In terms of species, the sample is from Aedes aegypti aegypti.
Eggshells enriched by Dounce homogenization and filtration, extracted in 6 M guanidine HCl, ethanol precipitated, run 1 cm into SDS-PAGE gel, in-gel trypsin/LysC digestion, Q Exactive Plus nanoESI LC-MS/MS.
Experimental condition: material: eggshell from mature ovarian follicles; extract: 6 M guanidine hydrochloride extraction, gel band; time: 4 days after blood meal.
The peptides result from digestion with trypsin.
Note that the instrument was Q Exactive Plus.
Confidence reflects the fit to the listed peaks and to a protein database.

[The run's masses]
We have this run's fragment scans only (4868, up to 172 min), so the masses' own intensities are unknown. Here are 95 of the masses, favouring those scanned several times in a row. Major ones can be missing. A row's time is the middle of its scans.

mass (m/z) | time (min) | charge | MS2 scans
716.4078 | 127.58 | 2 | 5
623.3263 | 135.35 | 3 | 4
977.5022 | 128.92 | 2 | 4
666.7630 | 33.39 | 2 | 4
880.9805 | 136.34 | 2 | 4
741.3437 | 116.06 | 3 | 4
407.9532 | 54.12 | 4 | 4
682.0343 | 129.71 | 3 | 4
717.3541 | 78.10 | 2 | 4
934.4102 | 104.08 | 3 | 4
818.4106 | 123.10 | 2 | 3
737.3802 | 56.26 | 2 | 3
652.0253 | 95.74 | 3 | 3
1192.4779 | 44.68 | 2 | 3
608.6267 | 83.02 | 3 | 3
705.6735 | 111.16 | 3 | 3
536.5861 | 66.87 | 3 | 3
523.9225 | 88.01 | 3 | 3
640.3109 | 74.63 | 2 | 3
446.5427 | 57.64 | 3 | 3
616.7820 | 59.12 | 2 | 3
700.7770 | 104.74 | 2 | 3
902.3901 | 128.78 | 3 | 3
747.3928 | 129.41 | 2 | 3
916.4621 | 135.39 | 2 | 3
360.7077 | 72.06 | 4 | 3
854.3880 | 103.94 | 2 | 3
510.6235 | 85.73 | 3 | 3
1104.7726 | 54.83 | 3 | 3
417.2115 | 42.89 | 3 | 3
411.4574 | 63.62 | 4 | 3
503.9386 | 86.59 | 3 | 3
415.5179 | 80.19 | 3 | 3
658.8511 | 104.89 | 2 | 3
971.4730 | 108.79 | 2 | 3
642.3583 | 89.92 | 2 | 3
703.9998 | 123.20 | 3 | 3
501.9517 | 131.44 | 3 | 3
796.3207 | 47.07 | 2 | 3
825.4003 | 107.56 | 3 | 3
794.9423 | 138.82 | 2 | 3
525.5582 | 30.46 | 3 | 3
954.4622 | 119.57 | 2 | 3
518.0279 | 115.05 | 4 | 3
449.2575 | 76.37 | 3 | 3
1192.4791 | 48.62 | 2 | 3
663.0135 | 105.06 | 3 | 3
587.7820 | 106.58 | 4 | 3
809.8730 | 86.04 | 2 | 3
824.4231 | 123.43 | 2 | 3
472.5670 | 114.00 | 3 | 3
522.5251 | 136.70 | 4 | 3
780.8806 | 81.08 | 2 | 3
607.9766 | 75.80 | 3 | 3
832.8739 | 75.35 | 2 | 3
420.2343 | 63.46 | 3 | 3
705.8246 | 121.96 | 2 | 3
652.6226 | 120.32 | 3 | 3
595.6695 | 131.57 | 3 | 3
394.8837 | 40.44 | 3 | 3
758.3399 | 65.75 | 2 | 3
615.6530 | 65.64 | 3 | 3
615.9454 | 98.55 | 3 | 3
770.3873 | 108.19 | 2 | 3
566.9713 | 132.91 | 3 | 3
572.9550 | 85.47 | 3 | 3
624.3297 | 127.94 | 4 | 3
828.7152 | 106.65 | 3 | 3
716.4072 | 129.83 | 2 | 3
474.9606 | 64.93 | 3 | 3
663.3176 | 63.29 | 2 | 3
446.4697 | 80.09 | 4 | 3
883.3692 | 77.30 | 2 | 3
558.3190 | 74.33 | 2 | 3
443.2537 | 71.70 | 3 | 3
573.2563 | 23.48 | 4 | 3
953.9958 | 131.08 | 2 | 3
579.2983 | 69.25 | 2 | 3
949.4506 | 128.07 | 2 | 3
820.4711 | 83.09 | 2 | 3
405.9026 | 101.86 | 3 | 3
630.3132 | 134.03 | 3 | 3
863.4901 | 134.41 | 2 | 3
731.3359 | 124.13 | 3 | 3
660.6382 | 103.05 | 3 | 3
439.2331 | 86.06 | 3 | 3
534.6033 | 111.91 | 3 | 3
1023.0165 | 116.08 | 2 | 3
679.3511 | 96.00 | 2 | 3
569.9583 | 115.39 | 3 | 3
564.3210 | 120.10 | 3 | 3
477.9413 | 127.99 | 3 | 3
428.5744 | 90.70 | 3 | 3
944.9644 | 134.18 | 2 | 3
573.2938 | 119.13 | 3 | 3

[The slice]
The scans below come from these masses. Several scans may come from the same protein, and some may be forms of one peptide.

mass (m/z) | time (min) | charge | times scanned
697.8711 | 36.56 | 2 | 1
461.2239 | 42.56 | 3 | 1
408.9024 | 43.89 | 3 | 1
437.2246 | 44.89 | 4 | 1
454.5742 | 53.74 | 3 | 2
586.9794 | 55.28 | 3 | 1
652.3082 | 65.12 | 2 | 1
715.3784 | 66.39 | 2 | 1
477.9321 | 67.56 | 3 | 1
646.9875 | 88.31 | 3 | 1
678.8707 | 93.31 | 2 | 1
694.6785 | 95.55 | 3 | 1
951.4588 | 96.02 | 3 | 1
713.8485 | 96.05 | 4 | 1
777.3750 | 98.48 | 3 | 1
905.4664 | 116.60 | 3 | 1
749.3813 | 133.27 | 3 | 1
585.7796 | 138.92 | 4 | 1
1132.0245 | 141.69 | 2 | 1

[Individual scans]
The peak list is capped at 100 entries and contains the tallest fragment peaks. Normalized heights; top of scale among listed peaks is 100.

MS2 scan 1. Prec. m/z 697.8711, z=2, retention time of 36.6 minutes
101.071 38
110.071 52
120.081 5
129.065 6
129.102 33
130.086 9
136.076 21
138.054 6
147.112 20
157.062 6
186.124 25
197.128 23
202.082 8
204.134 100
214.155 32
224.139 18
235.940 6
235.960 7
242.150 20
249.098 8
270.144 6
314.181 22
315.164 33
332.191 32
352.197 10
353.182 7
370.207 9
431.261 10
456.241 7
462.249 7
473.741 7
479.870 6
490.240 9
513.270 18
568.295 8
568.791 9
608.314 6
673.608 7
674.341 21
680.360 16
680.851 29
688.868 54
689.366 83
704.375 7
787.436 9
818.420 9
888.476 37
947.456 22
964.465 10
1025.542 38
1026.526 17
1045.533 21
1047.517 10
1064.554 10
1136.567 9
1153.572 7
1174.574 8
Interpretation: QLQHTLNEVQGK 99%
Fragment assignments: 101.071 a1; 110.071 immonium H; 129.102 y1-18; 130.086 y1-17; 147.112 y1; 186.124 y2-18; 204.134 y2; 214.155 a2; 224.139 b2-18; 242.150 b2; 314.181 y3-18; 315.164 y3-17; 332.191 y3; 352.197 b3-18; 353.182 b3-17; 370.207 b3; 431.261 y4; 456.241 int LNEV; 473.741 b8-18^2; 490.240 b4-17; 513.270 y9^2; 568.295 y10-18^2; 568.791 y10-17^2; 608.314 b5; 674.341 y6; 688.868 precursor-18^2; 689.366 precursor-18^2 iso1; 704.375 b6-17; 787.436 y7; 818.420 b7-17; 888.476 y8; 947.456 b8-17; 1025.542 y9; 1045.533 b9-18; 1136.567 y10-17; 1174.574 b10-17

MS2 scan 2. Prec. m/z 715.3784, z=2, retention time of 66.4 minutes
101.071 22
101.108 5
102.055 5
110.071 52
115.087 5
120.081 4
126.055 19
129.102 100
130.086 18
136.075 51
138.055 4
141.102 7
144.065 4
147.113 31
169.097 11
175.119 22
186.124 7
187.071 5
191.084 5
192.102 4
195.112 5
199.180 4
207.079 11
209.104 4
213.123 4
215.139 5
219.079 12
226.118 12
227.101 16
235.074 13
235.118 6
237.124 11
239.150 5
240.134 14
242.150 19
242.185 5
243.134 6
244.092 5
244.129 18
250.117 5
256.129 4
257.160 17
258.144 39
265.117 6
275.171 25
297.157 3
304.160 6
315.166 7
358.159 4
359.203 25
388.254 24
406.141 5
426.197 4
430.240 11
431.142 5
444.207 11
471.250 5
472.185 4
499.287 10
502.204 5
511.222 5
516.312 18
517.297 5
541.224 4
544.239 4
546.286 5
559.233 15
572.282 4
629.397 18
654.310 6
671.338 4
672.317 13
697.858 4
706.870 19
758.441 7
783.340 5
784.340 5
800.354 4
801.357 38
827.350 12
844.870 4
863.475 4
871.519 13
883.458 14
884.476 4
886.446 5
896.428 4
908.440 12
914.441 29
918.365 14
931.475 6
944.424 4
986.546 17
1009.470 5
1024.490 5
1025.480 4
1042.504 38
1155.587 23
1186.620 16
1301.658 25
Interpretation: KDAEDLELQIQK 99%
Fragment assignments: 101.071 immonium Q; 101.108 a1; 102.055 immonium E; 129.102 y1-18; 130.086 y1-17; 147.113 y1; 187.071 int DA; 215.139 int LE-28; 226.118 b2-18; 227.101 b2-17; 242.150 int LQ; 243.134 int LE; 244.129 b2; 257.160 y2-18; 258.144 y2-17; 275.171 y2; 297.157 b3-18; 315.166 b3; 358.159 int EDL; 388.254 y3; 426.197 b4-18; 431.142 int DAED; 444.207 b4; 499.287 y4-17; 516.312 y4; 541.224 b5-18; 559.233 b5; 629.397 y5; 654.310 b6-18; 672.317 b6; 706.870 precursor-17^2; 758.441 y6; 783.340 b7-18; 784.340 b7-17; 801.357 b7; 871.519 y7; 886.446 a8; 896.428 b8-18; 914.441 b8; 986.546 y8; 1024.490 b9-18; 1025.480 b9-17; 1042.504 b9; 1155.587 b10; 1186.620 y10; 1301.658 y11

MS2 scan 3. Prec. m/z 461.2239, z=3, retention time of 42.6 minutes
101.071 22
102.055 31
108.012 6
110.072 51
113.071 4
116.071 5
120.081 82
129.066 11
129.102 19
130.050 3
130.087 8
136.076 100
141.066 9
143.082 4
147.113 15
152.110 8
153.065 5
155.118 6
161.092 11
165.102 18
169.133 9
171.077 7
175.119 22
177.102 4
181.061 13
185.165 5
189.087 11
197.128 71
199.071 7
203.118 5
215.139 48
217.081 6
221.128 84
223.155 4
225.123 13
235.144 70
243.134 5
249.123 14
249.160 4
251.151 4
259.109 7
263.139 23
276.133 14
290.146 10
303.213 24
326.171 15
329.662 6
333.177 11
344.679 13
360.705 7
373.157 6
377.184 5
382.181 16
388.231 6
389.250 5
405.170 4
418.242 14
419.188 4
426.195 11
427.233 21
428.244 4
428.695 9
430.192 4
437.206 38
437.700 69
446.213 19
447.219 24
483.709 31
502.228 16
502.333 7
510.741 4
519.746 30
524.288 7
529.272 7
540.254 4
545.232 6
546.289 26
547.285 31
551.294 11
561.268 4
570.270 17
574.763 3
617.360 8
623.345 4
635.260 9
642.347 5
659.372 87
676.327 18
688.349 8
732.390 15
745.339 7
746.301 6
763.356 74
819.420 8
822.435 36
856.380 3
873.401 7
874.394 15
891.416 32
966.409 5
Interpretation: ELTFQSEEDRK 99%
Fragment assignments: 101.071 immonium Q; 102.055 a1; 120.081 immonium F; 129.102 y1-18; 130.087 y1-17; 147.113 y1; 152.110 y2^2; 215.139 a2; 225.123 b2-18; 243.134 b2; 303.213 y2; 326.171 b3-18; 329.662 y5-18^2; 377.184 int TFQ; 382.181 y6^2; 418.242 y3; 437.206 y7-18^2; 437.700 y7-17^2; 446.213 y7^2; 510.741 y8-18^2; 519.746 y8^2; 529.272 y4-18; 547.285 y4; 561.268 y9-18^2; 570.270 y9^2; 676.327 y5; 763.356 y6; 873.401 y7-18; 874.394 y7-17; 891.416 y7

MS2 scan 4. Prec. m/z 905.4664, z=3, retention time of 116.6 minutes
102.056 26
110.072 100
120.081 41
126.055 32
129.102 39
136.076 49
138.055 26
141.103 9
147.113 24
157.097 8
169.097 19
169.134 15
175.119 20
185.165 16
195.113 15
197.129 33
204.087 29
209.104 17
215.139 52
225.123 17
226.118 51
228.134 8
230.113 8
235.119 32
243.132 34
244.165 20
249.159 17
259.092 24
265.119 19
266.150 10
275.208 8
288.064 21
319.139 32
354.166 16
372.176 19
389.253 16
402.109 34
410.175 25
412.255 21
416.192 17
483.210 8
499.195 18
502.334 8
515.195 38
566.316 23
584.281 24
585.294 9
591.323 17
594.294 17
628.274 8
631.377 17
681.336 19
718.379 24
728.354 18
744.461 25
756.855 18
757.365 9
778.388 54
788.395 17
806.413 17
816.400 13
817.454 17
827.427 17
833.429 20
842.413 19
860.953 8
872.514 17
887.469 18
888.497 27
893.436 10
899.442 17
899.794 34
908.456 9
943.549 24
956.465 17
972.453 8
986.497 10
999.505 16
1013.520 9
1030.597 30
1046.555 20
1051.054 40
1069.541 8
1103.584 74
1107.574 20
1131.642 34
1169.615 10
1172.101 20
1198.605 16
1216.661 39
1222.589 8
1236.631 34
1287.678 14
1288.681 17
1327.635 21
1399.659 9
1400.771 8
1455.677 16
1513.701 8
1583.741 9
Interpretation: ELEELGERLEEAGGATSAQIELNKK 99%
Fragment assignments: 102.056 a1; 129.102 y1-18; 147.113 y1; 215.139 a2; 225.123 b2-18; 230.113 int GAT; 243.132 b2; 275.208 y2; 354.166 b3-18; 372.176 b3; 389.253 y3; 483.210 b4-18; 502.334 y4; 566.316 y10^2; 631.377 y5; 728.354 b13^2; 744.461 y6; 756.855 b14^2; 872.514 y7; 899.794 precursor-17^3; 943.549 y8; 956.465 b8; 1013.520 y19-18^2; 1030.597 y9; 1051.054 y20^2; 1069.541 b9; 1107.574 y21^2; 1131.642 y10; 1172.101 y22^2; 1198.605 b10; 1236.631 y23^2; 1327.635 b11; 1455.677 b13; 1583.741 b15

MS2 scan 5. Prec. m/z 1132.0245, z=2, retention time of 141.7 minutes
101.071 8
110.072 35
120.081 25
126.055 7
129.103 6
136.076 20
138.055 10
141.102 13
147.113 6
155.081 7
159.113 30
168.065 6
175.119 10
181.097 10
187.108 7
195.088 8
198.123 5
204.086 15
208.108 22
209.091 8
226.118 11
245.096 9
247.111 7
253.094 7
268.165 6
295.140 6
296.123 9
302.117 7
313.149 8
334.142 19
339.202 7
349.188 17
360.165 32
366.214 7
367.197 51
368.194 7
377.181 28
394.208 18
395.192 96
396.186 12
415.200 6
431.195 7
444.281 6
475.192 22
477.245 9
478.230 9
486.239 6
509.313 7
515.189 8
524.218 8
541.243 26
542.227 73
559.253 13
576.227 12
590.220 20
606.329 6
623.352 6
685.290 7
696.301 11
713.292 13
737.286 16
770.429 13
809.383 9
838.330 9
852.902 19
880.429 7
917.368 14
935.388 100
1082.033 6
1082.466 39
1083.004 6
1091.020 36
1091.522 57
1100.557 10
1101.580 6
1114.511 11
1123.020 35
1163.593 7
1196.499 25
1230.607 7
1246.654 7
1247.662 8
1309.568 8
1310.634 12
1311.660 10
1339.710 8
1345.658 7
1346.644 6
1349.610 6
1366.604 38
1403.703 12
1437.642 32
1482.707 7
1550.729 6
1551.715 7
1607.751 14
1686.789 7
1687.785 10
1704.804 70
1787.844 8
Interpretation: QPSVM[Oxidation]PGLAGLNFPTFDDHGF 99%
Fragment assignments: 101.071 a1; 110.072 immonium H; 120.081 immonium F; 155.081 int PG; 159.113 int SV-28; 187.108 int SV; 195.088 int HG; 198.123 a2; 208.108 b2-18; 209.091 b2-17; 226.118 b2; 245.096 int M[Oxidation]P; 247.111 int VM[Oxidation]; 253.094 int DH; 268.165 int PGL; 295.140 b3-18; 296.123 b3-17; 302.117 int M[Oxidation]PG; 313.149 b3; 334.142 int SVM[Oxidation]; 339.202 int PGLA; 360.165 y3; 394.208 b4-18; 395.192 b4-17; 415.200 int M[Oxidation]PGL; 431.195 int PSVM[Oxidation]; 475.192 y4; 515.189 int FDDH; 541.243 b5-18; 542.227 b5-17; 559.253 b5; 576.227 int PTFDD; 590.220 y5; 696.301 b7-17; 713.292 int PTFDDH; 737.286 y6; 809.383 b8-17; 838.330 y7; 852.902 y16^2; 880.429 b9-17; 917.368 y8-18; 935.388 y8; 1082.466 y9; 1123.020 precursor-18^2; 1163.593 b12-18; 1196.499 y10; 1309.568 y11; 1366.604 y12; 1437.642 y13; 1550.729 y14; 1607.751 y15; 1686.789 y16-18; 1687.785 y16-17; 1704.804 y16; 1787.844 y17-64

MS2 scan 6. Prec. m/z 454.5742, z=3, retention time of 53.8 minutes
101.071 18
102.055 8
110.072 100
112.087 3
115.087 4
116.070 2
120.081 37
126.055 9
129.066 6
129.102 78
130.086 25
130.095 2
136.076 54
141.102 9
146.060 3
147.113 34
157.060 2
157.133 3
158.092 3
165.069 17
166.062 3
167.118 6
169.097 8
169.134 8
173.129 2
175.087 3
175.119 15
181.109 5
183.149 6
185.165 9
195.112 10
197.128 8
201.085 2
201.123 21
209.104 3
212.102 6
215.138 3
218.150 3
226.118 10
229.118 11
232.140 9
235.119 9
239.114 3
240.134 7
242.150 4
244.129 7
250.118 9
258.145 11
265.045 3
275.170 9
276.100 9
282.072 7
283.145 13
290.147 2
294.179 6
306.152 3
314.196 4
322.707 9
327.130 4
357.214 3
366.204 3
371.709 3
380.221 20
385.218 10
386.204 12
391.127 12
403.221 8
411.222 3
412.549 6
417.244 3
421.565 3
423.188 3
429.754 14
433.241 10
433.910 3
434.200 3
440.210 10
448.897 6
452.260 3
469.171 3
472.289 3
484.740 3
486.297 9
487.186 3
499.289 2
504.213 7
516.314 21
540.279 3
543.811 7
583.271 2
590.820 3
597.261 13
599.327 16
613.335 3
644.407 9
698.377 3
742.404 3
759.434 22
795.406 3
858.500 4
Interpretation: M[Oxidation]QDLVDKLQQK 99%
Fragment assignments: 101.071 immonium Q; 129.102 y1-18; 130.086 y1-17; 147.113 y1; 212.102 b2-64; 258.145 y2-17; 275.170 y2; 276.100 b2; 314.196 y5-17^2; 322.707 y5^2; 327.130 b3-64; 357.214 int DKL; 371.709 y6-17^2; 380.221 y6^2; 385.218 y3-18; 386.204 y3-17; 391.127 b3; 429.754 y7^2; 433.241 precursor-64^3; 440.210 b4-64; 448.897 precursor-17^3; 486.297 y8^2; 487.186 b4-17; 499.289 y4-17; 504.213 b4; 516.314 y4; 543.811 y9^2; 599.327 y10-17^2; 644.407 y5; 742.404 y6-17; 759.434 y6; 858.500 y7

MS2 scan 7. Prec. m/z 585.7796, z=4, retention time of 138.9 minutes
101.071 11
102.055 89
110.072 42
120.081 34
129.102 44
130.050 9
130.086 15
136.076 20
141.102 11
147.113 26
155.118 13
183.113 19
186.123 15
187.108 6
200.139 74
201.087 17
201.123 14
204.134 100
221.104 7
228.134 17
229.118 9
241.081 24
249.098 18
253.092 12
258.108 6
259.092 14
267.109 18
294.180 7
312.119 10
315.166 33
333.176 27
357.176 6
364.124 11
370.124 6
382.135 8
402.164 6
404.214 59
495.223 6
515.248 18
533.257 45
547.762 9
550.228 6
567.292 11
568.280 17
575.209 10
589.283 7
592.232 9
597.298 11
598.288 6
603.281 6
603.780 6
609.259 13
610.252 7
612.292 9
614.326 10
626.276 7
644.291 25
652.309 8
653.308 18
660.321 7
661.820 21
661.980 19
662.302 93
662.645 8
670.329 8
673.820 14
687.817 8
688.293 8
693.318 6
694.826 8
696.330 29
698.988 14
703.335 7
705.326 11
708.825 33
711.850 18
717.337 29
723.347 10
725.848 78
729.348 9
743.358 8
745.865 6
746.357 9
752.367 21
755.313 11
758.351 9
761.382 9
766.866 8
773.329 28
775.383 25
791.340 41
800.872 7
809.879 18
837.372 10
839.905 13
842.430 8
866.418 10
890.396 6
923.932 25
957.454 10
Interpretation: NLEHDLDSLREQVEEEAEGK 99%
Fragment assignments: 101.071 immonium Q; 102.055 immonium E; 110.072 immonium H; 129.102 y1-18; 130.086 y1-17; 147.113 y1; 183.113 int SL-18; 186.123 y2-18; 187.108 y2-17; 200.139 a2; 201.087 int EA; 201.123 int SL; 204.134 y2; 228.134 b2; 229.118 int DL; 241.081 int EE-18; 249.098 int EH-18; 253.092 int HD; 258.108 int EQ; 259.092 int EE; 267.109 int EH; 315.166 y3-18; 333.176 y3; 357.176 b3; 364.124 int EHD-18; 382.135 int EHD; 404.214 y4; 515.248 y5-18; 533.257 y5; 592.232 b5-17; 597.298 b10^2; 603.281 b15^3; 609.259 b5; 644.291 y6-18; 652.309 y11^2; 653.308 b11-17^2; 661.820 b11^2; 661.980 y17^3; 662.302 y6; 705.326 b6-17; 717.337 b12-17^2; 725.848 b12^2; 743.358 y13-18^2; 752.367 y13^2; 766.866 b13-17^2; 773.329 y7-18; 775.383 b13^2; 791.340 y7; 800.872 y14-18^2; 809.879 y14^2; 837.372 b7; 839.905 b14^2; 866.418 y15^2; 923.932 y16^2

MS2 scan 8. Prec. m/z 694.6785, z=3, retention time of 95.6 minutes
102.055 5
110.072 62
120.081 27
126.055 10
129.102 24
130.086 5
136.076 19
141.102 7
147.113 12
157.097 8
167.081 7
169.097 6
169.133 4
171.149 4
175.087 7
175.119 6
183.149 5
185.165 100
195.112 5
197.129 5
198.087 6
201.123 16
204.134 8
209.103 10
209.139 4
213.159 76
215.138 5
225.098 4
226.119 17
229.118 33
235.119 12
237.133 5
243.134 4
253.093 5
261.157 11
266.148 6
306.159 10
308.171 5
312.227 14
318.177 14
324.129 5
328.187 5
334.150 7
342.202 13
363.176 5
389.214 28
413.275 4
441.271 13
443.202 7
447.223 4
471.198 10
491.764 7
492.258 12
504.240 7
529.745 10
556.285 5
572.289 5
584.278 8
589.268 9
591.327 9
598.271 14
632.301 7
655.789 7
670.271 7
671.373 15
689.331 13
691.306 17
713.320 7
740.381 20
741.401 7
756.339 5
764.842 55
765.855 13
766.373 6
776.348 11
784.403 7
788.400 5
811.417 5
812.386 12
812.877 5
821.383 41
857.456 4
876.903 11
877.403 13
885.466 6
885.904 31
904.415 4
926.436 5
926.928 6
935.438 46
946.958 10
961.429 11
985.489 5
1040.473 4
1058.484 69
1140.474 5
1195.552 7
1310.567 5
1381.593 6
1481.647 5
Interpretation: LVVEIFADHPGQSGGADAGGGK 99%
Fragment assignments: 102.055 immonium E; 110.072 immonium H; 120.081 immonium F; 129.102 y1-18; 130.086 y1-17; 147.113 y1; 185.165 a2; 195.112 y5^2; 201.123 int VE-28; 204.134 y2; 213.159 b2; 215.138 int EI-28; 225.098 int DH-28; 229.118 int VE; 235.119 int HP; 243.134 int EI; 253.093 int DH; 261.157 y3; 312.227 b3; 318.177 y4; 324.129 int ADH; 328.187 int VVE; 342.202 int VEI; 389.214 y5; 413.275 a4; 441.271 b4; 447.223 int IFAD; 471.198 int FADH; 504.240 y6; 529.745 y13^2; 589.268 y14-18^2; 598.271 y14^2; 632.301 y8; 655.789 y15^2; 691.306 y16^2; 764.842 y17^2; 776.348 y10; 812.386 y18-18^2; 812.877 y18-17^2; 821.383 y18^2; 876.903 y19-18^2; 877.403 y19-18^2 iso1; 885.904 y19^2; 904.415 y11; 926.436 y20-18^2; 926.928 y20-17^2; 935.438 y20^2; 961.429 y12; 1040.473 y13-18; 1058.484 y13; 1195.552 y14; 1310.567 y15; 1381.593 y16

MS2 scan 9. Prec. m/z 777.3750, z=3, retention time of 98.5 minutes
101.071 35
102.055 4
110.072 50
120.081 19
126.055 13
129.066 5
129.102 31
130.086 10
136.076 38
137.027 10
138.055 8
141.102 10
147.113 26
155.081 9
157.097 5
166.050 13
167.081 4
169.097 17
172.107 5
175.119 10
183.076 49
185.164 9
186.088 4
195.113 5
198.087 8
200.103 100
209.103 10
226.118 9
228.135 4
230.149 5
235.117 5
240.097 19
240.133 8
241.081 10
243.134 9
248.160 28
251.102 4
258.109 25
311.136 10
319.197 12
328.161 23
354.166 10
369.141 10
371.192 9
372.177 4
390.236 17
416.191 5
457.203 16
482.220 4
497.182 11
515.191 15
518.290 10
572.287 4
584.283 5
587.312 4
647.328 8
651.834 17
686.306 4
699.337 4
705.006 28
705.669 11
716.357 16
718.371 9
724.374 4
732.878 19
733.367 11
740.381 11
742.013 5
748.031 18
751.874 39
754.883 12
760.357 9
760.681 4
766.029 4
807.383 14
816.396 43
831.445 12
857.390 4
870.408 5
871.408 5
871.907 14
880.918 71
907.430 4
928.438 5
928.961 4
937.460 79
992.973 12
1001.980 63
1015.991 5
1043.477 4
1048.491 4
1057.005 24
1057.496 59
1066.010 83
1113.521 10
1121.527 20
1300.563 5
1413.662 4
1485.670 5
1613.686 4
Interpretation: AQQELEEAEERADIAEQAATK 50%; or AQQELEEAEERADLAEQAATK 50%
The sequence fits with Ile and with Leu.
Fragment assignments for the first candidate: 101.071 immonium Q; 102.055 immonium E; 129.102 y1-18; 130.086 y1-17; 147.113 y1; 172.107 a2; 183.076 b2-17; 200.103 b2; 230.149 y2-18; 240.097 int QE-18; 243.134 int EL; 248.160 y2; 258.109 int QE; 311.136 b3-17; 319.197 y3; 328.161 b3; 354.166 int ELE-18; 371.192 int QEL; 372.177 int ELE; 390.236 y4; 457.203 b4; 518.290 y5; 587.312 y11^2; 651.834 y12^2; 716.357 y13^2; 718.371 y7; 751.874 y14^2; 807.383 y15-18^2; 816.396 y15^2; 871.907 y16-18^2; 880.918 y16^2; 937.460 y17^2; 992.973 y18-18^2; 1001.980 y18^2; 1057.005 y19-18^2; 1057.496 y19-17^2; 1066.010 y19^2; 1121.527 y20-17^2

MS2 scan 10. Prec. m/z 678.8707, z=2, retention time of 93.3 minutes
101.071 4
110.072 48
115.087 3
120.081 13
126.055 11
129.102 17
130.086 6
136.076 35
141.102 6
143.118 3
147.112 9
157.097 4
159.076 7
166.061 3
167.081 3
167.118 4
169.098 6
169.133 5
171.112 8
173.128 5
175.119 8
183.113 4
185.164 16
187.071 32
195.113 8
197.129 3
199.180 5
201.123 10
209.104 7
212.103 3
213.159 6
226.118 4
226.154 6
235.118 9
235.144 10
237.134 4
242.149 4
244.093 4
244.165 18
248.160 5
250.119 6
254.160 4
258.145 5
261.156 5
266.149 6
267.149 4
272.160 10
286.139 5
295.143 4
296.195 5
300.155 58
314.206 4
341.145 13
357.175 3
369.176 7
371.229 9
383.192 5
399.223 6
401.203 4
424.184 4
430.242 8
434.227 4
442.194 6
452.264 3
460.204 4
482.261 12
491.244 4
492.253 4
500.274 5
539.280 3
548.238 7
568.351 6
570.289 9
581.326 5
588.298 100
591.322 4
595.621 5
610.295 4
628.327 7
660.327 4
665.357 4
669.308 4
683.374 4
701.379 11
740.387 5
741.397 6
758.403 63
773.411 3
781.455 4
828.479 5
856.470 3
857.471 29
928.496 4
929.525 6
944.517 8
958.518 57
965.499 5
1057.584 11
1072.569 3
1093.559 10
Interpretation: GELVTVGLPGGETK 99%
Fragment assignments: 129.102 y1-18; 130.086 y1-17; 143.118 int GL-28; 147.112 y1; 157.097 int VG; 159.076 a2; 171.112 int GL; 173.128 int VT-28; 183.113 int VT-18; 185.164 int LV-28; 187.071 b2; 201.123 int VT; 212.103 int PGG; 213.159 int LV; 244.093 int GGE; 248.160 y2; 258.145 int TVG; 272.160 a3; 296.195 int LVT-18; 300.155 b3; 314.206 int LVT; 341.145 int PGGE; 371.229 a4; 399.223 b4; 434.227 y4; 442.194 int PGGET; 482.261 b5-18; 491.244 y5; 500.274 b5; 570.289 y6-18; 581.326 b6-18; 588.298 y6; 683.374 y7-18; 701.379 y7; 740.387 y8-18; 758.403 y8; 857.471 y9; 958.518 y10; 1057.584 y11

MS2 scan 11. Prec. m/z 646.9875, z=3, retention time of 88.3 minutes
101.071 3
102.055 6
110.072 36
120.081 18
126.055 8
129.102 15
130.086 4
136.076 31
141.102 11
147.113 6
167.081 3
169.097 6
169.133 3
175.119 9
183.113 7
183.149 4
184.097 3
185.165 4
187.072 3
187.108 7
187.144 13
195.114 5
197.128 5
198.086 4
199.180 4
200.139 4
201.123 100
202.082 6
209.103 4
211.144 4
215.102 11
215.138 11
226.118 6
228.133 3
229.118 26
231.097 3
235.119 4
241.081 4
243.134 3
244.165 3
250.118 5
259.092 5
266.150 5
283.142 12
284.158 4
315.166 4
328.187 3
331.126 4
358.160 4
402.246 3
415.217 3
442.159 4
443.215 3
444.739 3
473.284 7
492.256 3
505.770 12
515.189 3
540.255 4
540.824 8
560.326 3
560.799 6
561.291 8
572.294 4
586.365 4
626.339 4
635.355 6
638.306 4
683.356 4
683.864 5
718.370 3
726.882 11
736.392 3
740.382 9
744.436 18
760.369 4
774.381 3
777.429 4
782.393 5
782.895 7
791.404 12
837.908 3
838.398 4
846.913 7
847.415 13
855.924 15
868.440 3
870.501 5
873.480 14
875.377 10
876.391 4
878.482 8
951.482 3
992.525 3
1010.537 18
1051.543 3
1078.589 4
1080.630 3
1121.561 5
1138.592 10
Interpretation: DLEESNIQHEGTLANLR 99%
Fragment assignments: 101.071 immonium Q; 102.055 immonium E; 110.072 immonium H; 175.119 y1; 187.072 int EG; 187.144 int TL-28; 197.128 int TL-18; 200.139 int NI-28; 201.123 a2; 202.082 int SN; 215.138 int TL; 228.133 int NI; 229.118 b2; 231.097 int EE-28; 241.081 int EE-18; 243.134 int LE; 259.092 int EE; 315.166 int SNI; 331.126 int ESN; 358.160 b3; 402.246 y3; 473.284 y4; 505.770 y9^2; 560.799 y10-18^2; 561.291 y10-17^2; 586.365 y5; 626.339 y11^2; 718.370 y13-17^2; 726.882 y13^2; 744.436 y7; 782.393 y14-18^2; 782.895 y14-17^2; 791.404 y14^2; 846.913 y15-18^2; 847.415 y15-17^2; 855.924 y15^2; 873.480 y8; 992.525 y9-18; 1010.537 y9; 1121.561 y10-17; 1138.592 y10

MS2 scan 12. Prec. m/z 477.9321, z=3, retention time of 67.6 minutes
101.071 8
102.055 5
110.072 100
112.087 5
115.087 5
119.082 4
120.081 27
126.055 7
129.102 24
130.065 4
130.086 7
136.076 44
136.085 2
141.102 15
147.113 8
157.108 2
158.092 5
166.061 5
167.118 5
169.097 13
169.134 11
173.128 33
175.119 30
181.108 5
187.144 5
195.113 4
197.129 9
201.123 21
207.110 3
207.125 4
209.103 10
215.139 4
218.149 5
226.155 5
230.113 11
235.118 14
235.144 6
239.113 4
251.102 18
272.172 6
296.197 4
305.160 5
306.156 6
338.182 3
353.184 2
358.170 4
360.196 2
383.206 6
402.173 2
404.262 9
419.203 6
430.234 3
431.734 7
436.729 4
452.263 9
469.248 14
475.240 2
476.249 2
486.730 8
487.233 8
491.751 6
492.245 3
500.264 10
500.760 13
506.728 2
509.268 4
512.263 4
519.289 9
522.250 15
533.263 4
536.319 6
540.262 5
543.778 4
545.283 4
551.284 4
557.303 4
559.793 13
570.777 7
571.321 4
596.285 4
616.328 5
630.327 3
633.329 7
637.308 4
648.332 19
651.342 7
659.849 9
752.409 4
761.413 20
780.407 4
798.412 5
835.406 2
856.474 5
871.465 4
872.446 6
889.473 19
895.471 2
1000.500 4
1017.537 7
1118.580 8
Interpretation: ISLTQQLEDTKR 99%
Fragment assignments: 101.071 immonium Q; 102.055 immonium E; 112.087 immonium R-17; 157.108 y1-18; 158.092 y1-17; 173.128 a2; 175.119 y1; 201.123 b2; 296.197 b3-18; 358.170 int TQQ; 404.262 y3; 436.729 y7-17^2; 500.264 y8-18^2; 500.760 y8-17^2; 509.268 y8^2; 519.289 y4; 551.284 y9-17^2; 559.793 y9^2; 616.328 y10^2; 630.327 y5-18; 648.332 y5; 651.342 y11-17^2; 659.849 y11^2; 761.413 y6; 871.465 y7-18; 872.446 y7-17; 889.473 y7; 1000.500 y8-17; 1017.537 y8; 1118.580 y9

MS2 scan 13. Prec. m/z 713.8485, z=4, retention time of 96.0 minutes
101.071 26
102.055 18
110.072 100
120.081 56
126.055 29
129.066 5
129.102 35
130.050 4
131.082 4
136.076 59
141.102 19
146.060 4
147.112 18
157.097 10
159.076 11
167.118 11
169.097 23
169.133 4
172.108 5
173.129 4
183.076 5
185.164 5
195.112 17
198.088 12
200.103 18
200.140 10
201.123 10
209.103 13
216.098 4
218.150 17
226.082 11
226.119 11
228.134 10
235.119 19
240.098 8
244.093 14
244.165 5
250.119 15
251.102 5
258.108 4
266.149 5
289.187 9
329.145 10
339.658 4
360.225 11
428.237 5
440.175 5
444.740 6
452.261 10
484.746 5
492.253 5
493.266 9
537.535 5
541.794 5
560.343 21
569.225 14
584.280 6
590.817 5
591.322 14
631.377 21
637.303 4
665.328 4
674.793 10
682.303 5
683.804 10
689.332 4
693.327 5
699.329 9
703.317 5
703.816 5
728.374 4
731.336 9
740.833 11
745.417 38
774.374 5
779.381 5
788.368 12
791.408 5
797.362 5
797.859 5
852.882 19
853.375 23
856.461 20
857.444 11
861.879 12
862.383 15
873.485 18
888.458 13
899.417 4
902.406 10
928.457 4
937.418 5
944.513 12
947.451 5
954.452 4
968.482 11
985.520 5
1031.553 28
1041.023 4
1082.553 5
Interpretation: QAEQELSDAHEQLNEVSAQNASIAAAK 99%
Fragment assignments: 101.071 a1; 102.055 immonium E; 110.072 immonium H; 129.102 y1-18; 131.082 int SA-28; 147.112 y1; 159.076 int SA; 172.108 a2; 183.076 b2-17; 200.103 b2; 200.140 y2-18; 201.123 y2-17; 209.103 int AH; 216.098 int NE-28; 218.150 y2; 226.082 int NE-18; 228.134 int LN; 240.098 int EQ-18; 244.093 int NE; 258.108 int EQ; 289.187 y3; 329.145 b3; 360.225 y4; 428.237 y9-18^2; 440.175 b4-17; 560.343 y6; 569.225 b5-17; 631.377 y7; 674.793 b12-18^2; 682.303 b6-17; 683.804 b12^2; 699.329 b6; 731.336 b13-18^2; 745.417 y8; 788.368 b14-18^2; 797.362 b14^2; 797.859 b14^2 iso1; 852.882 b15-18^2; 853.375 b15-17^2; 856.461 y9-17; 861.879 b15^2; 862.383 b15^2 iso1; 873.485 y9; 902.406 b16-18^2; 944.513 y10; 1031.553 y11

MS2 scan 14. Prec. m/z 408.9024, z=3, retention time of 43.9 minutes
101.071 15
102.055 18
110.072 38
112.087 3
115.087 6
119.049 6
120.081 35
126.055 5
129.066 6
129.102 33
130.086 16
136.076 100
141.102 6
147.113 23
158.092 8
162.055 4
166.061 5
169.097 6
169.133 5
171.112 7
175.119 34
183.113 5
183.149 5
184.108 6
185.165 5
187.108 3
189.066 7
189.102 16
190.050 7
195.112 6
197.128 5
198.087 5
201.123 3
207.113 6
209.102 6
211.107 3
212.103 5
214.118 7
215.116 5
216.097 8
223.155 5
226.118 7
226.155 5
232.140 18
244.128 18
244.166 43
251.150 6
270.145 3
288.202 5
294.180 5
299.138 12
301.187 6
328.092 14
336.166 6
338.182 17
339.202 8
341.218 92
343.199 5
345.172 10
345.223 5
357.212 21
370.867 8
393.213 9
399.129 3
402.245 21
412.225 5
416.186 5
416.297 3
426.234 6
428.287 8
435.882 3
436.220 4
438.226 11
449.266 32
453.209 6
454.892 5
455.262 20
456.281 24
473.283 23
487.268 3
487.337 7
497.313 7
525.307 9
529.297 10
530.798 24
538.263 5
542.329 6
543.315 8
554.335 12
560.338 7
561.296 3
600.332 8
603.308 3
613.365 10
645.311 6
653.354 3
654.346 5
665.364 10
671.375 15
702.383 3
Interpretation: KDLVSQVNPPK 99%
Fragment assignments: 101.071 immonium Q; 129.102 y1-18; 130.086 y1-17; 147.113 y1; 171.112 y3^2; 226.118 b2-18; 226.155 y2-18; 244.128 b2; 244.166 y2; 339.202 b3-18; 341.218 y3; 357.212 b3; 426.234 y8-17^2; 428.287 a4; 455.262 y4; 456.281 b4; 525.307 b5-18; 530.798 b10-18^2; 543.315 b5; 554.335 y5; 653.354 b6-18; 654.346 b6-17; 665.364 y6-17; 671.375 b6

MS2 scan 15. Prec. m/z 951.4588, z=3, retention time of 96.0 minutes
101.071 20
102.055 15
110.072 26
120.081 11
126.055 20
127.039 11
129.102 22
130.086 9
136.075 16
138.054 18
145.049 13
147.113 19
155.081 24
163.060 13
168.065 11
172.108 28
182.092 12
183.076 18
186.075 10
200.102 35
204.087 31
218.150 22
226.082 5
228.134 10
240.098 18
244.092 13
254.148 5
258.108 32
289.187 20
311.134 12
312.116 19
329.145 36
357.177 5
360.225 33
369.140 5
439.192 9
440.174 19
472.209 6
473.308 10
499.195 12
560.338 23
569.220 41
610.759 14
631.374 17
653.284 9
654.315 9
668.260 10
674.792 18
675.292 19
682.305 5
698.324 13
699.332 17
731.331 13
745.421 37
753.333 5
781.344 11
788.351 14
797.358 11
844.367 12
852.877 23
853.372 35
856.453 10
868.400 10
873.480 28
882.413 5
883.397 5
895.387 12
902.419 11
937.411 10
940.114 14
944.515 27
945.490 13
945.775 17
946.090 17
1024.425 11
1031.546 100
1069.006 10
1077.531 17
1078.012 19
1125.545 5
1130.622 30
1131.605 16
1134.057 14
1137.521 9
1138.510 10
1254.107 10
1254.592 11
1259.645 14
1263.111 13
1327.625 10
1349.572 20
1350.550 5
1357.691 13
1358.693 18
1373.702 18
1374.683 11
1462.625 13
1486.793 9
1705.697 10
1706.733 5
The same neutral mass as scan 13, at another charge and at about the same time. Recurring here: scan 13's y3, y4, y6, y7, y8, y9, y10 and y11.
Interpretation: QAEQELSDAHEQLNEVSAQNASIAAAK 99%
Fragment assignments: 101.071 a1; 102.055 immonium E; 110.072 immonium H; 129.102 y1-18; 130.086 y1-17; 147.113 y1; 172.108 a2; 182.092 b2-18; 183.076 b2-17; 200.102 b2; 218.150 y2; 226.082 int NE-18; 228.134 int LN; 240.098 int EQ-18; 244.092 int NE; 258.108 int EQ; 289.187 y3; 311.134 b3-18; 312.116 b3-17; 329.145 b3; 357.177 int LNE; 360.225 y4; 439.192 b4-18; 440.174 b4-17; 473.308 y5; 560.338 y6; 569.220 b5-17; 610.759 b11-18^2; 631.374 y7; 674.792 b12-18^2; 675.292 b12-17^2; 682.305 b6-17; 699.332 b6; 731.331 b13-18^2; 745.421 y8; 788.351 b14-18^2; 797.358 b14^2; 852.877 b15-18^2; 853.372 b15-17^2; 856.453 y9-17; 873.480 y9; 902.419 b16-18^2; 944.515 y10; 945.775 precursor-17^3; 1031.546 y11; 1069.006 y21-17^2; 1077.531 y21^2; 1125.545 y22-17^2; 1130.622 y12; 1134.057 y22^2; 1138.510 b21-17^2; 1254.107 y24-17^2; 1259.645 y13; 1349.572 b12-17; 1373.702 y14; 1462.625 b13-17; 1486.793 y15

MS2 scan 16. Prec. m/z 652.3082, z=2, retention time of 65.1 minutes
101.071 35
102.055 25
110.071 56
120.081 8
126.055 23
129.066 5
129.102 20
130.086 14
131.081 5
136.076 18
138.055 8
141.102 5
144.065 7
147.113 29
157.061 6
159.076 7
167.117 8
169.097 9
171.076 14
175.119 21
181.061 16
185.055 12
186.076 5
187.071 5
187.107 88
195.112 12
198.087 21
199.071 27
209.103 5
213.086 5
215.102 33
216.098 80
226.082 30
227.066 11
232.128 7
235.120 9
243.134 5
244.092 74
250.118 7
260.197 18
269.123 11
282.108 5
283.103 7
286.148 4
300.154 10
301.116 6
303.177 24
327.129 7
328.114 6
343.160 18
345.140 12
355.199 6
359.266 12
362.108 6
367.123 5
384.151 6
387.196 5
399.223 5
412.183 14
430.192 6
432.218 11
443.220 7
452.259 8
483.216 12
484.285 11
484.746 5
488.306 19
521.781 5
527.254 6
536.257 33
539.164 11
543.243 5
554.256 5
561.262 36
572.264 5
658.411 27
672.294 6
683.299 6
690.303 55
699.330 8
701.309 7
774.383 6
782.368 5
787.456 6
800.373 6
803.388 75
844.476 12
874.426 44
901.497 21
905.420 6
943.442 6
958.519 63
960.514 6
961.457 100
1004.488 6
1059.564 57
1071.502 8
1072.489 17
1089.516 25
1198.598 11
Interpretation: DVQSALEEEQR 99%
Fragment assignments: 101.071 immonium Q; 102.055 immonium E; 175.119 y1; 187.107 a2; 215.102 b2; 286.148 y2-17; 303.177 y2; 343.160 b3; 412.183 b4-18; 430.192 b4; 432.218 y3; 483.216 b5-18; 536.257 y9-18^2; 561.262 y4; 672.294 y5-18; 690.303 y5; 803.388 y6; 874.426 y7; 943.442 y8-18; 961.457 y8; 1071.502 y9-18; 1072.489 y9-17; 1089.516 y9

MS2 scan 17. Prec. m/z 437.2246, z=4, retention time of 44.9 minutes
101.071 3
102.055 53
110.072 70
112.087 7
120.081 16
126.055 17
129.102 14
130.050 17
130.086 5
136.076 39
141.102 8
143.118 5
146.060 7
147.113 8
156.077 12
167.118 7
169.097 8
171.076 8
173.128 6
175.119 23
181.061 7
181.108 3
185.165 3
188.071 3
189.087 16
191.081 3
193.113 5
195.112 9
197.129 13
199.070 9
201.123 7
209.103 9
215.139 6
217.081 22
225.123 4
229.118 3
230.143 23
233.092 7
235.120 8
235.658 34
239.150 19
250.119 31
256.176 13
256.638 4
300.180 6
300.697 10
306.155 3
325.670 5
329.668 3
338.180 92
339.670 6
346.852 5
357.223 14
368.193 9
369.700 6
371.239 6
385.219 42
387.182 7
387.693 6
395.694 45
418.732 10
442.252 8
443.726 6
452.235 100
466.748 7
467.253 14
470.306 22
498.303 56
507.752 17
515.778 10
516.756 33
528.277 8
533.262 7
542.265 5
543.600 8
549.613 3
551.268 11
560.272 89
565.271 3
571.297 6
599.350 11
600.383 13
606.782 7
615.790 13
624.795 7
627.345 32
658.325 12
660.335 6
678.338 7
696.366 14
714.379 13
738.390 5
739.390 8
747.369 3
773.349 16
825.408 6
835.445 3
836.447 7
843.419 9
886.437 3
Interpretation: VRELESELDSEQRR 99%
Fragment assignments: 101.071 immonium Q; 102.055 immonium E; 112.087 immonium R-17; 120.081 b2-17^2; 175.119 y1; 189.087 int ES-28; 193.113 b3^2; 199.070 int ES-18; 201.123 int LD-28; 217.081 int ES; 229.118 int LD; 230.143 y3^2; 239.150 b2-17; 256.176 b2; 329.668 y5-17^2; 338.180 y5^2; 357.223 a3; 368.193 b3-17; 385.219 b3; 387.182 y6-17^2; 395.694 y6^2; 442.252 y3-17; 443.726 y7-17^2; 452.235 y7^2; 470.306 a4; 498.303 b4; 507.752 y8-18^2; 516.756 y8^2; 528.277 int RELE; 549.613 y13^3; 551.268 y9-18^2; 560.272 y9^2; 571.297 y4-17; 599.350 a5; 615.790 y10-18^2; 624.795 y10^2; 627.345 b5; 658.325 y5-17; 696.366 b6-18; 714.379 b6; 773.349 y6-17; 825.408 b7-18; 843.419 b7; 886.437 y7-17

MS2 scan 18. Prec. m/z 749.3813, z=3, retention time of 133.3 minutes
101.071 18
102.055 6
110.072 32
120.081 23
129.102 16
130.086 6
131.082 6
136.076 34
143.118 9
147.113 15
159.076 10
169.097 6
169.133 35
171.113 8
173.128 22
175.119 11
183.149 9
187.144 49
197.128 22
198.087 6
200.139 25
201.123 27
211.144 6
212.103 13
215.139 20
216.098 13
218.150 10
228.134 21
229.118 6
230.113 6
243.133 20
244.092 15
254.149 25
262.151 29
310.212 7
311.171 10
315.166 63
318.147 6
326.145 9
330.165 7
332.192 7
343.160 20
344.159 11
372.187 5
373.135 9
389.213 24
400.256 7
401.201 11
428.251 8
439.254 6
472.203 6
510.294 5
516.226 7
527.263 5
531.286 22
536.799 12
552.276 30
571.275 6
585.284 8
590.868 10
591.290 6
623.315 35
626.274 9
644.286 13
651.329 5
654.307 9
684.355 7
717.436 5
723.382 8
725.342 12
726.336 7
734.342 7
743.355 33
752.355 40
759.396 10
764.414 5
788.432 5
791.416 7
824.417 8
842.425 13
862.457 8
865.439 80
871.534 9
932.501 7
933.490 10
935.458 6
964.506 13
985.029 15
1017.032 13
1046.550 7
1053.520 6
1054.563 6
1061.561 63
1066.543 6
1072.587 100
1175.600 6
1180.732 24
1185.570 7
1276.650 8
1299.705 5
Interpretation: ASLEDQVVQTNPVLEAYGNAK 99%
Fragment assignments: 101.071 immonium Q; 102.055 immonium E; 129.102 y1-18; 130.086 y1-17; 131.082 a2; 136.076 immonium Y; 147.113 y1; 159.076 b2; 169.133 int PV-28; 197.128 int PV; 198.087 int TN-18; 200.139 y2-18; 201.123 y2-17; 212.103 int NP; 215.139 int LE-28; 216.098 int TN; 218.150 y2; 228.134 int QV; 230.113 int QT; 243.133 int LE; 244.092 int DQ; 254.149 b3-18; 310.212 int PVL; 311.171 int NPV; 315.166 y3-17; 330.165 int SLE; 332.192 y3; 343.160 int DQV; 372.187 y4-17; 373.135 int EDQ; 389.213 y4; 401.201 b4; 428.251 int VVQT; 439.254 int PVLE; 472.203 int EDQV; 510.294 int PVLEA; 516.226 b5; 531.286 y10^2; 552.276 y5; 623.315 y6; 626.274 b6-18; 644.286 b6; 725.342 b7-18; 726.336 b7-17; 734.342 y7-18; 743.355 b7; 752.355 y7; 824.417 b8-18; 842.425 b8; 865.439 y8; 964.506 y9; 1053.520 b10-18; 1061.561 y10; 1175.600 y11; 1185.570 b11; 1276.650 y12

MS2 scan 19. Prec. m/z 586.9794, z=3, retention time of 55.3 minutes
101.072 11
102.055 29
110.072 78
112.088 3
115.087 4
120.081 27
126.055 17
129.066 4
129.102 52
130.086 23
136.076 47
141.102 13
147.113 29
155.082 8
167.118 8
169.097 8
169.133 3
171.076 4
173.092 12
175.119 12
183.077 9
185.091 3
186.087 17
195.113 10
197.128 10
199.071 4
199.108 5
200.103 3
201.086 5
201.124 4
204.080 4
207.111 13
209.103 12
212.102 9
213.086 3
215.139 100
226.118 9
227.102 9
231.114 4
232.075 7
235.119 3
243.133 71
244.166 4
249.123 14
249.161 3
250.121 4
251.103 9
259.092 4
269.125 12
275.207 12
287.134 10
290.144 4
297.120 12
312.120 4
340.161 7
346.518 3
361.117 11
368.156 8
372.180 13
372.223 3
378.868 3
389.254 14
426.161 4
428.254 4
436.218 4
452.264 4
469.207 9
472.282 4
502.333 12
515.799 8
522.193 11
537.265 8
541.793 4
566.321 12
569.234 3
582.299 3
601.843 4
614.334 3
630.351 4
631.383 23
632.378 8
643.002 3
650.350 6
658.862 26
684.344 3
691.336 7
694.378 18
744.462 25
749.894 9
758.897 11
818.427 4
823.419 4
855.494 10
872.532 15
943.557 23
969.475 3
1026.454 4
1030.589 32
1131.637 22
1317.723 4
Against scan 4, this peptide measures about 955.46 Da lighter. The peaks in common include that scan's y3, y4, y5, y6, y8, y9, y10 and y10^2. Moved by the same mass, divided by the ion's charge: that scan's b11 to 372.180 (b3 here), y22^2 to 694.378 (y14^2 here), y23^2 to 758.897 (y15^2 here).
Interpretation: LEEAGGATSAQIELNKK 99%
Fragment assignments: 101.072 immonium Q; 102.055 immonium E; 129.066 int AG; 129.102 y1-18; 130.086 y1-17; 147.113 y1; 155.082 int AT-18; 173.092 int AT; 183.077 int EA-18; 186.087 int AGG; 200.103 int AQ; 201.086 int EA; 215.139 a2; 243.133 b2; 259.092 int EE; 269.125 int SAQ-18; 275.207 y2; 287.134 int SAQ; 372.180 b3; 372.223 y3-17; 389.254 y3; 428.254 y7-17^2; 472.282 y8^2; 502.333 y4; 515.799 y9^2; 566.321 y10^2; 601.843 y11^2; 630.351 y12^2; 631.383 y5; 650.350 y13-17^2; 658.862 y13^2; 694.378 y14^2; 744.462 y6; 749.894 y15-18^2; 758.897 y15^2; 823.419 y16^2; 855.494 y7-17; 943.557 y8; 1030.589 y9; 1131.637 y10

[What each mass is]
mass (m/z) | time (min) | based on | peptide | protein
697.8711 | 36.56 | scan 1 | QLQHTLNEVQGK | Myosin heavy chain (A0A6I8U458)
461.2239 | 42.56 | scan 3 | ELTFQSEEDRK | Myosin heavy chain (A0A6I8U458)
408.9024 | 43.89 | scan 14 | KDLVSQVNPPK | Myosin heavy chain (A0A6I8U458)
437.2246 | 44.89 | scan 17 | VRELESELDSEQRR | Myosin heavy chain (A0A6I8U458)
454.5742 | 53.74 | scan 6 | M[Oxidation]QDLVDKLQQK | Myosin heavy chain (A0A6I8U458)
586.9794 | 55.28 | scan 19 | LEEAGGATSAQIELNKK | Myosin heavy chain (A0A6I8U458)
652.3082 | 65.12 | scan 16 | DVQSALEEEQR | Myosin heavy chain (A0A6I8U458)
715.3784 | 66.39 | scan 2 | KDAEDLELQIQK | Myosin heavy chain (A0A6I8U458)
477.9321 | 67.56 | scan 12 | ISLTQQLEDTKR | Myosin heavy chain (A0A6I8U458)
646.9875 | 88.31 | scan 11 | DLEESNIQHEGTLANLR | Myosin heavy chain (A0A6I8U458)
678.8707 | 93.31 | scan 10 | GELVTVGLPGGETK | Myosin heavy chain (A0A6I8U458)
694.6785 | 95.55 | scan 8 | LVVEIFADHPGQSGGADAGGGK | Myosin heavy chain (A0A6I8U458)
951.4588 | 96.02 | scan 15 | QAEQELSDAHEQLNEVSAQNASIAAAK | Myosin heavy chain (A0A6I8U458)
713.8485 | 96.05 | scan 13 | QAEQELSDAHEQLNEVSAQNASIAAAK | Myosin heavy chain (A0A6I8U458)
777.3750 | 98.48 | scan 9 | AQQELEEAEERADIAEQAATK (I or L uncertain) | Myosin heavy chain (A0A6I8U458)
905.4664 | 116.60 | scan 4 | ELEELGERLEEAGGATSAQIELNKK | Myosin heavy chain (A0A6I8U458)
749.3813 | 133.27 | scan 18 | ASLEDQVVQTNPVLEAYGNAK | Myosin heavy chain (A0A6I8U458)
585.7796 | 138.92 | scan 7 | NLEHDLDSLREQVEEEAEGK | Myosin heavy chain (A0A6I8U458)
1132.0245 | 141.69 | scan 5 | QPSVM[Oxidation]PGLAGLNFPTFDDHGF | Myosin heavy chain (A0A6I8U458)

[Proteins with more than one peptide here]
- Scans 1, 2, 3, 4, 5, 6, 7, 8, 9, 10, 11, 12, 13, 14, 15, 16, 17, 18 and 19: 18 peptides of Myosin heavy chain (5566990, A0A6I8U458). These scans cover residues 58-71, 75-85, 214-234, 617-638, 954-965, 1144-1168, 1179-1195, 1253-1264, 1308-1319, 1337-1356, 1654-1664, 1703-1729, 1821-1834, 1851-1861, 1866-1876, 1901-1921 and 1943-1963 of its 1963 residues.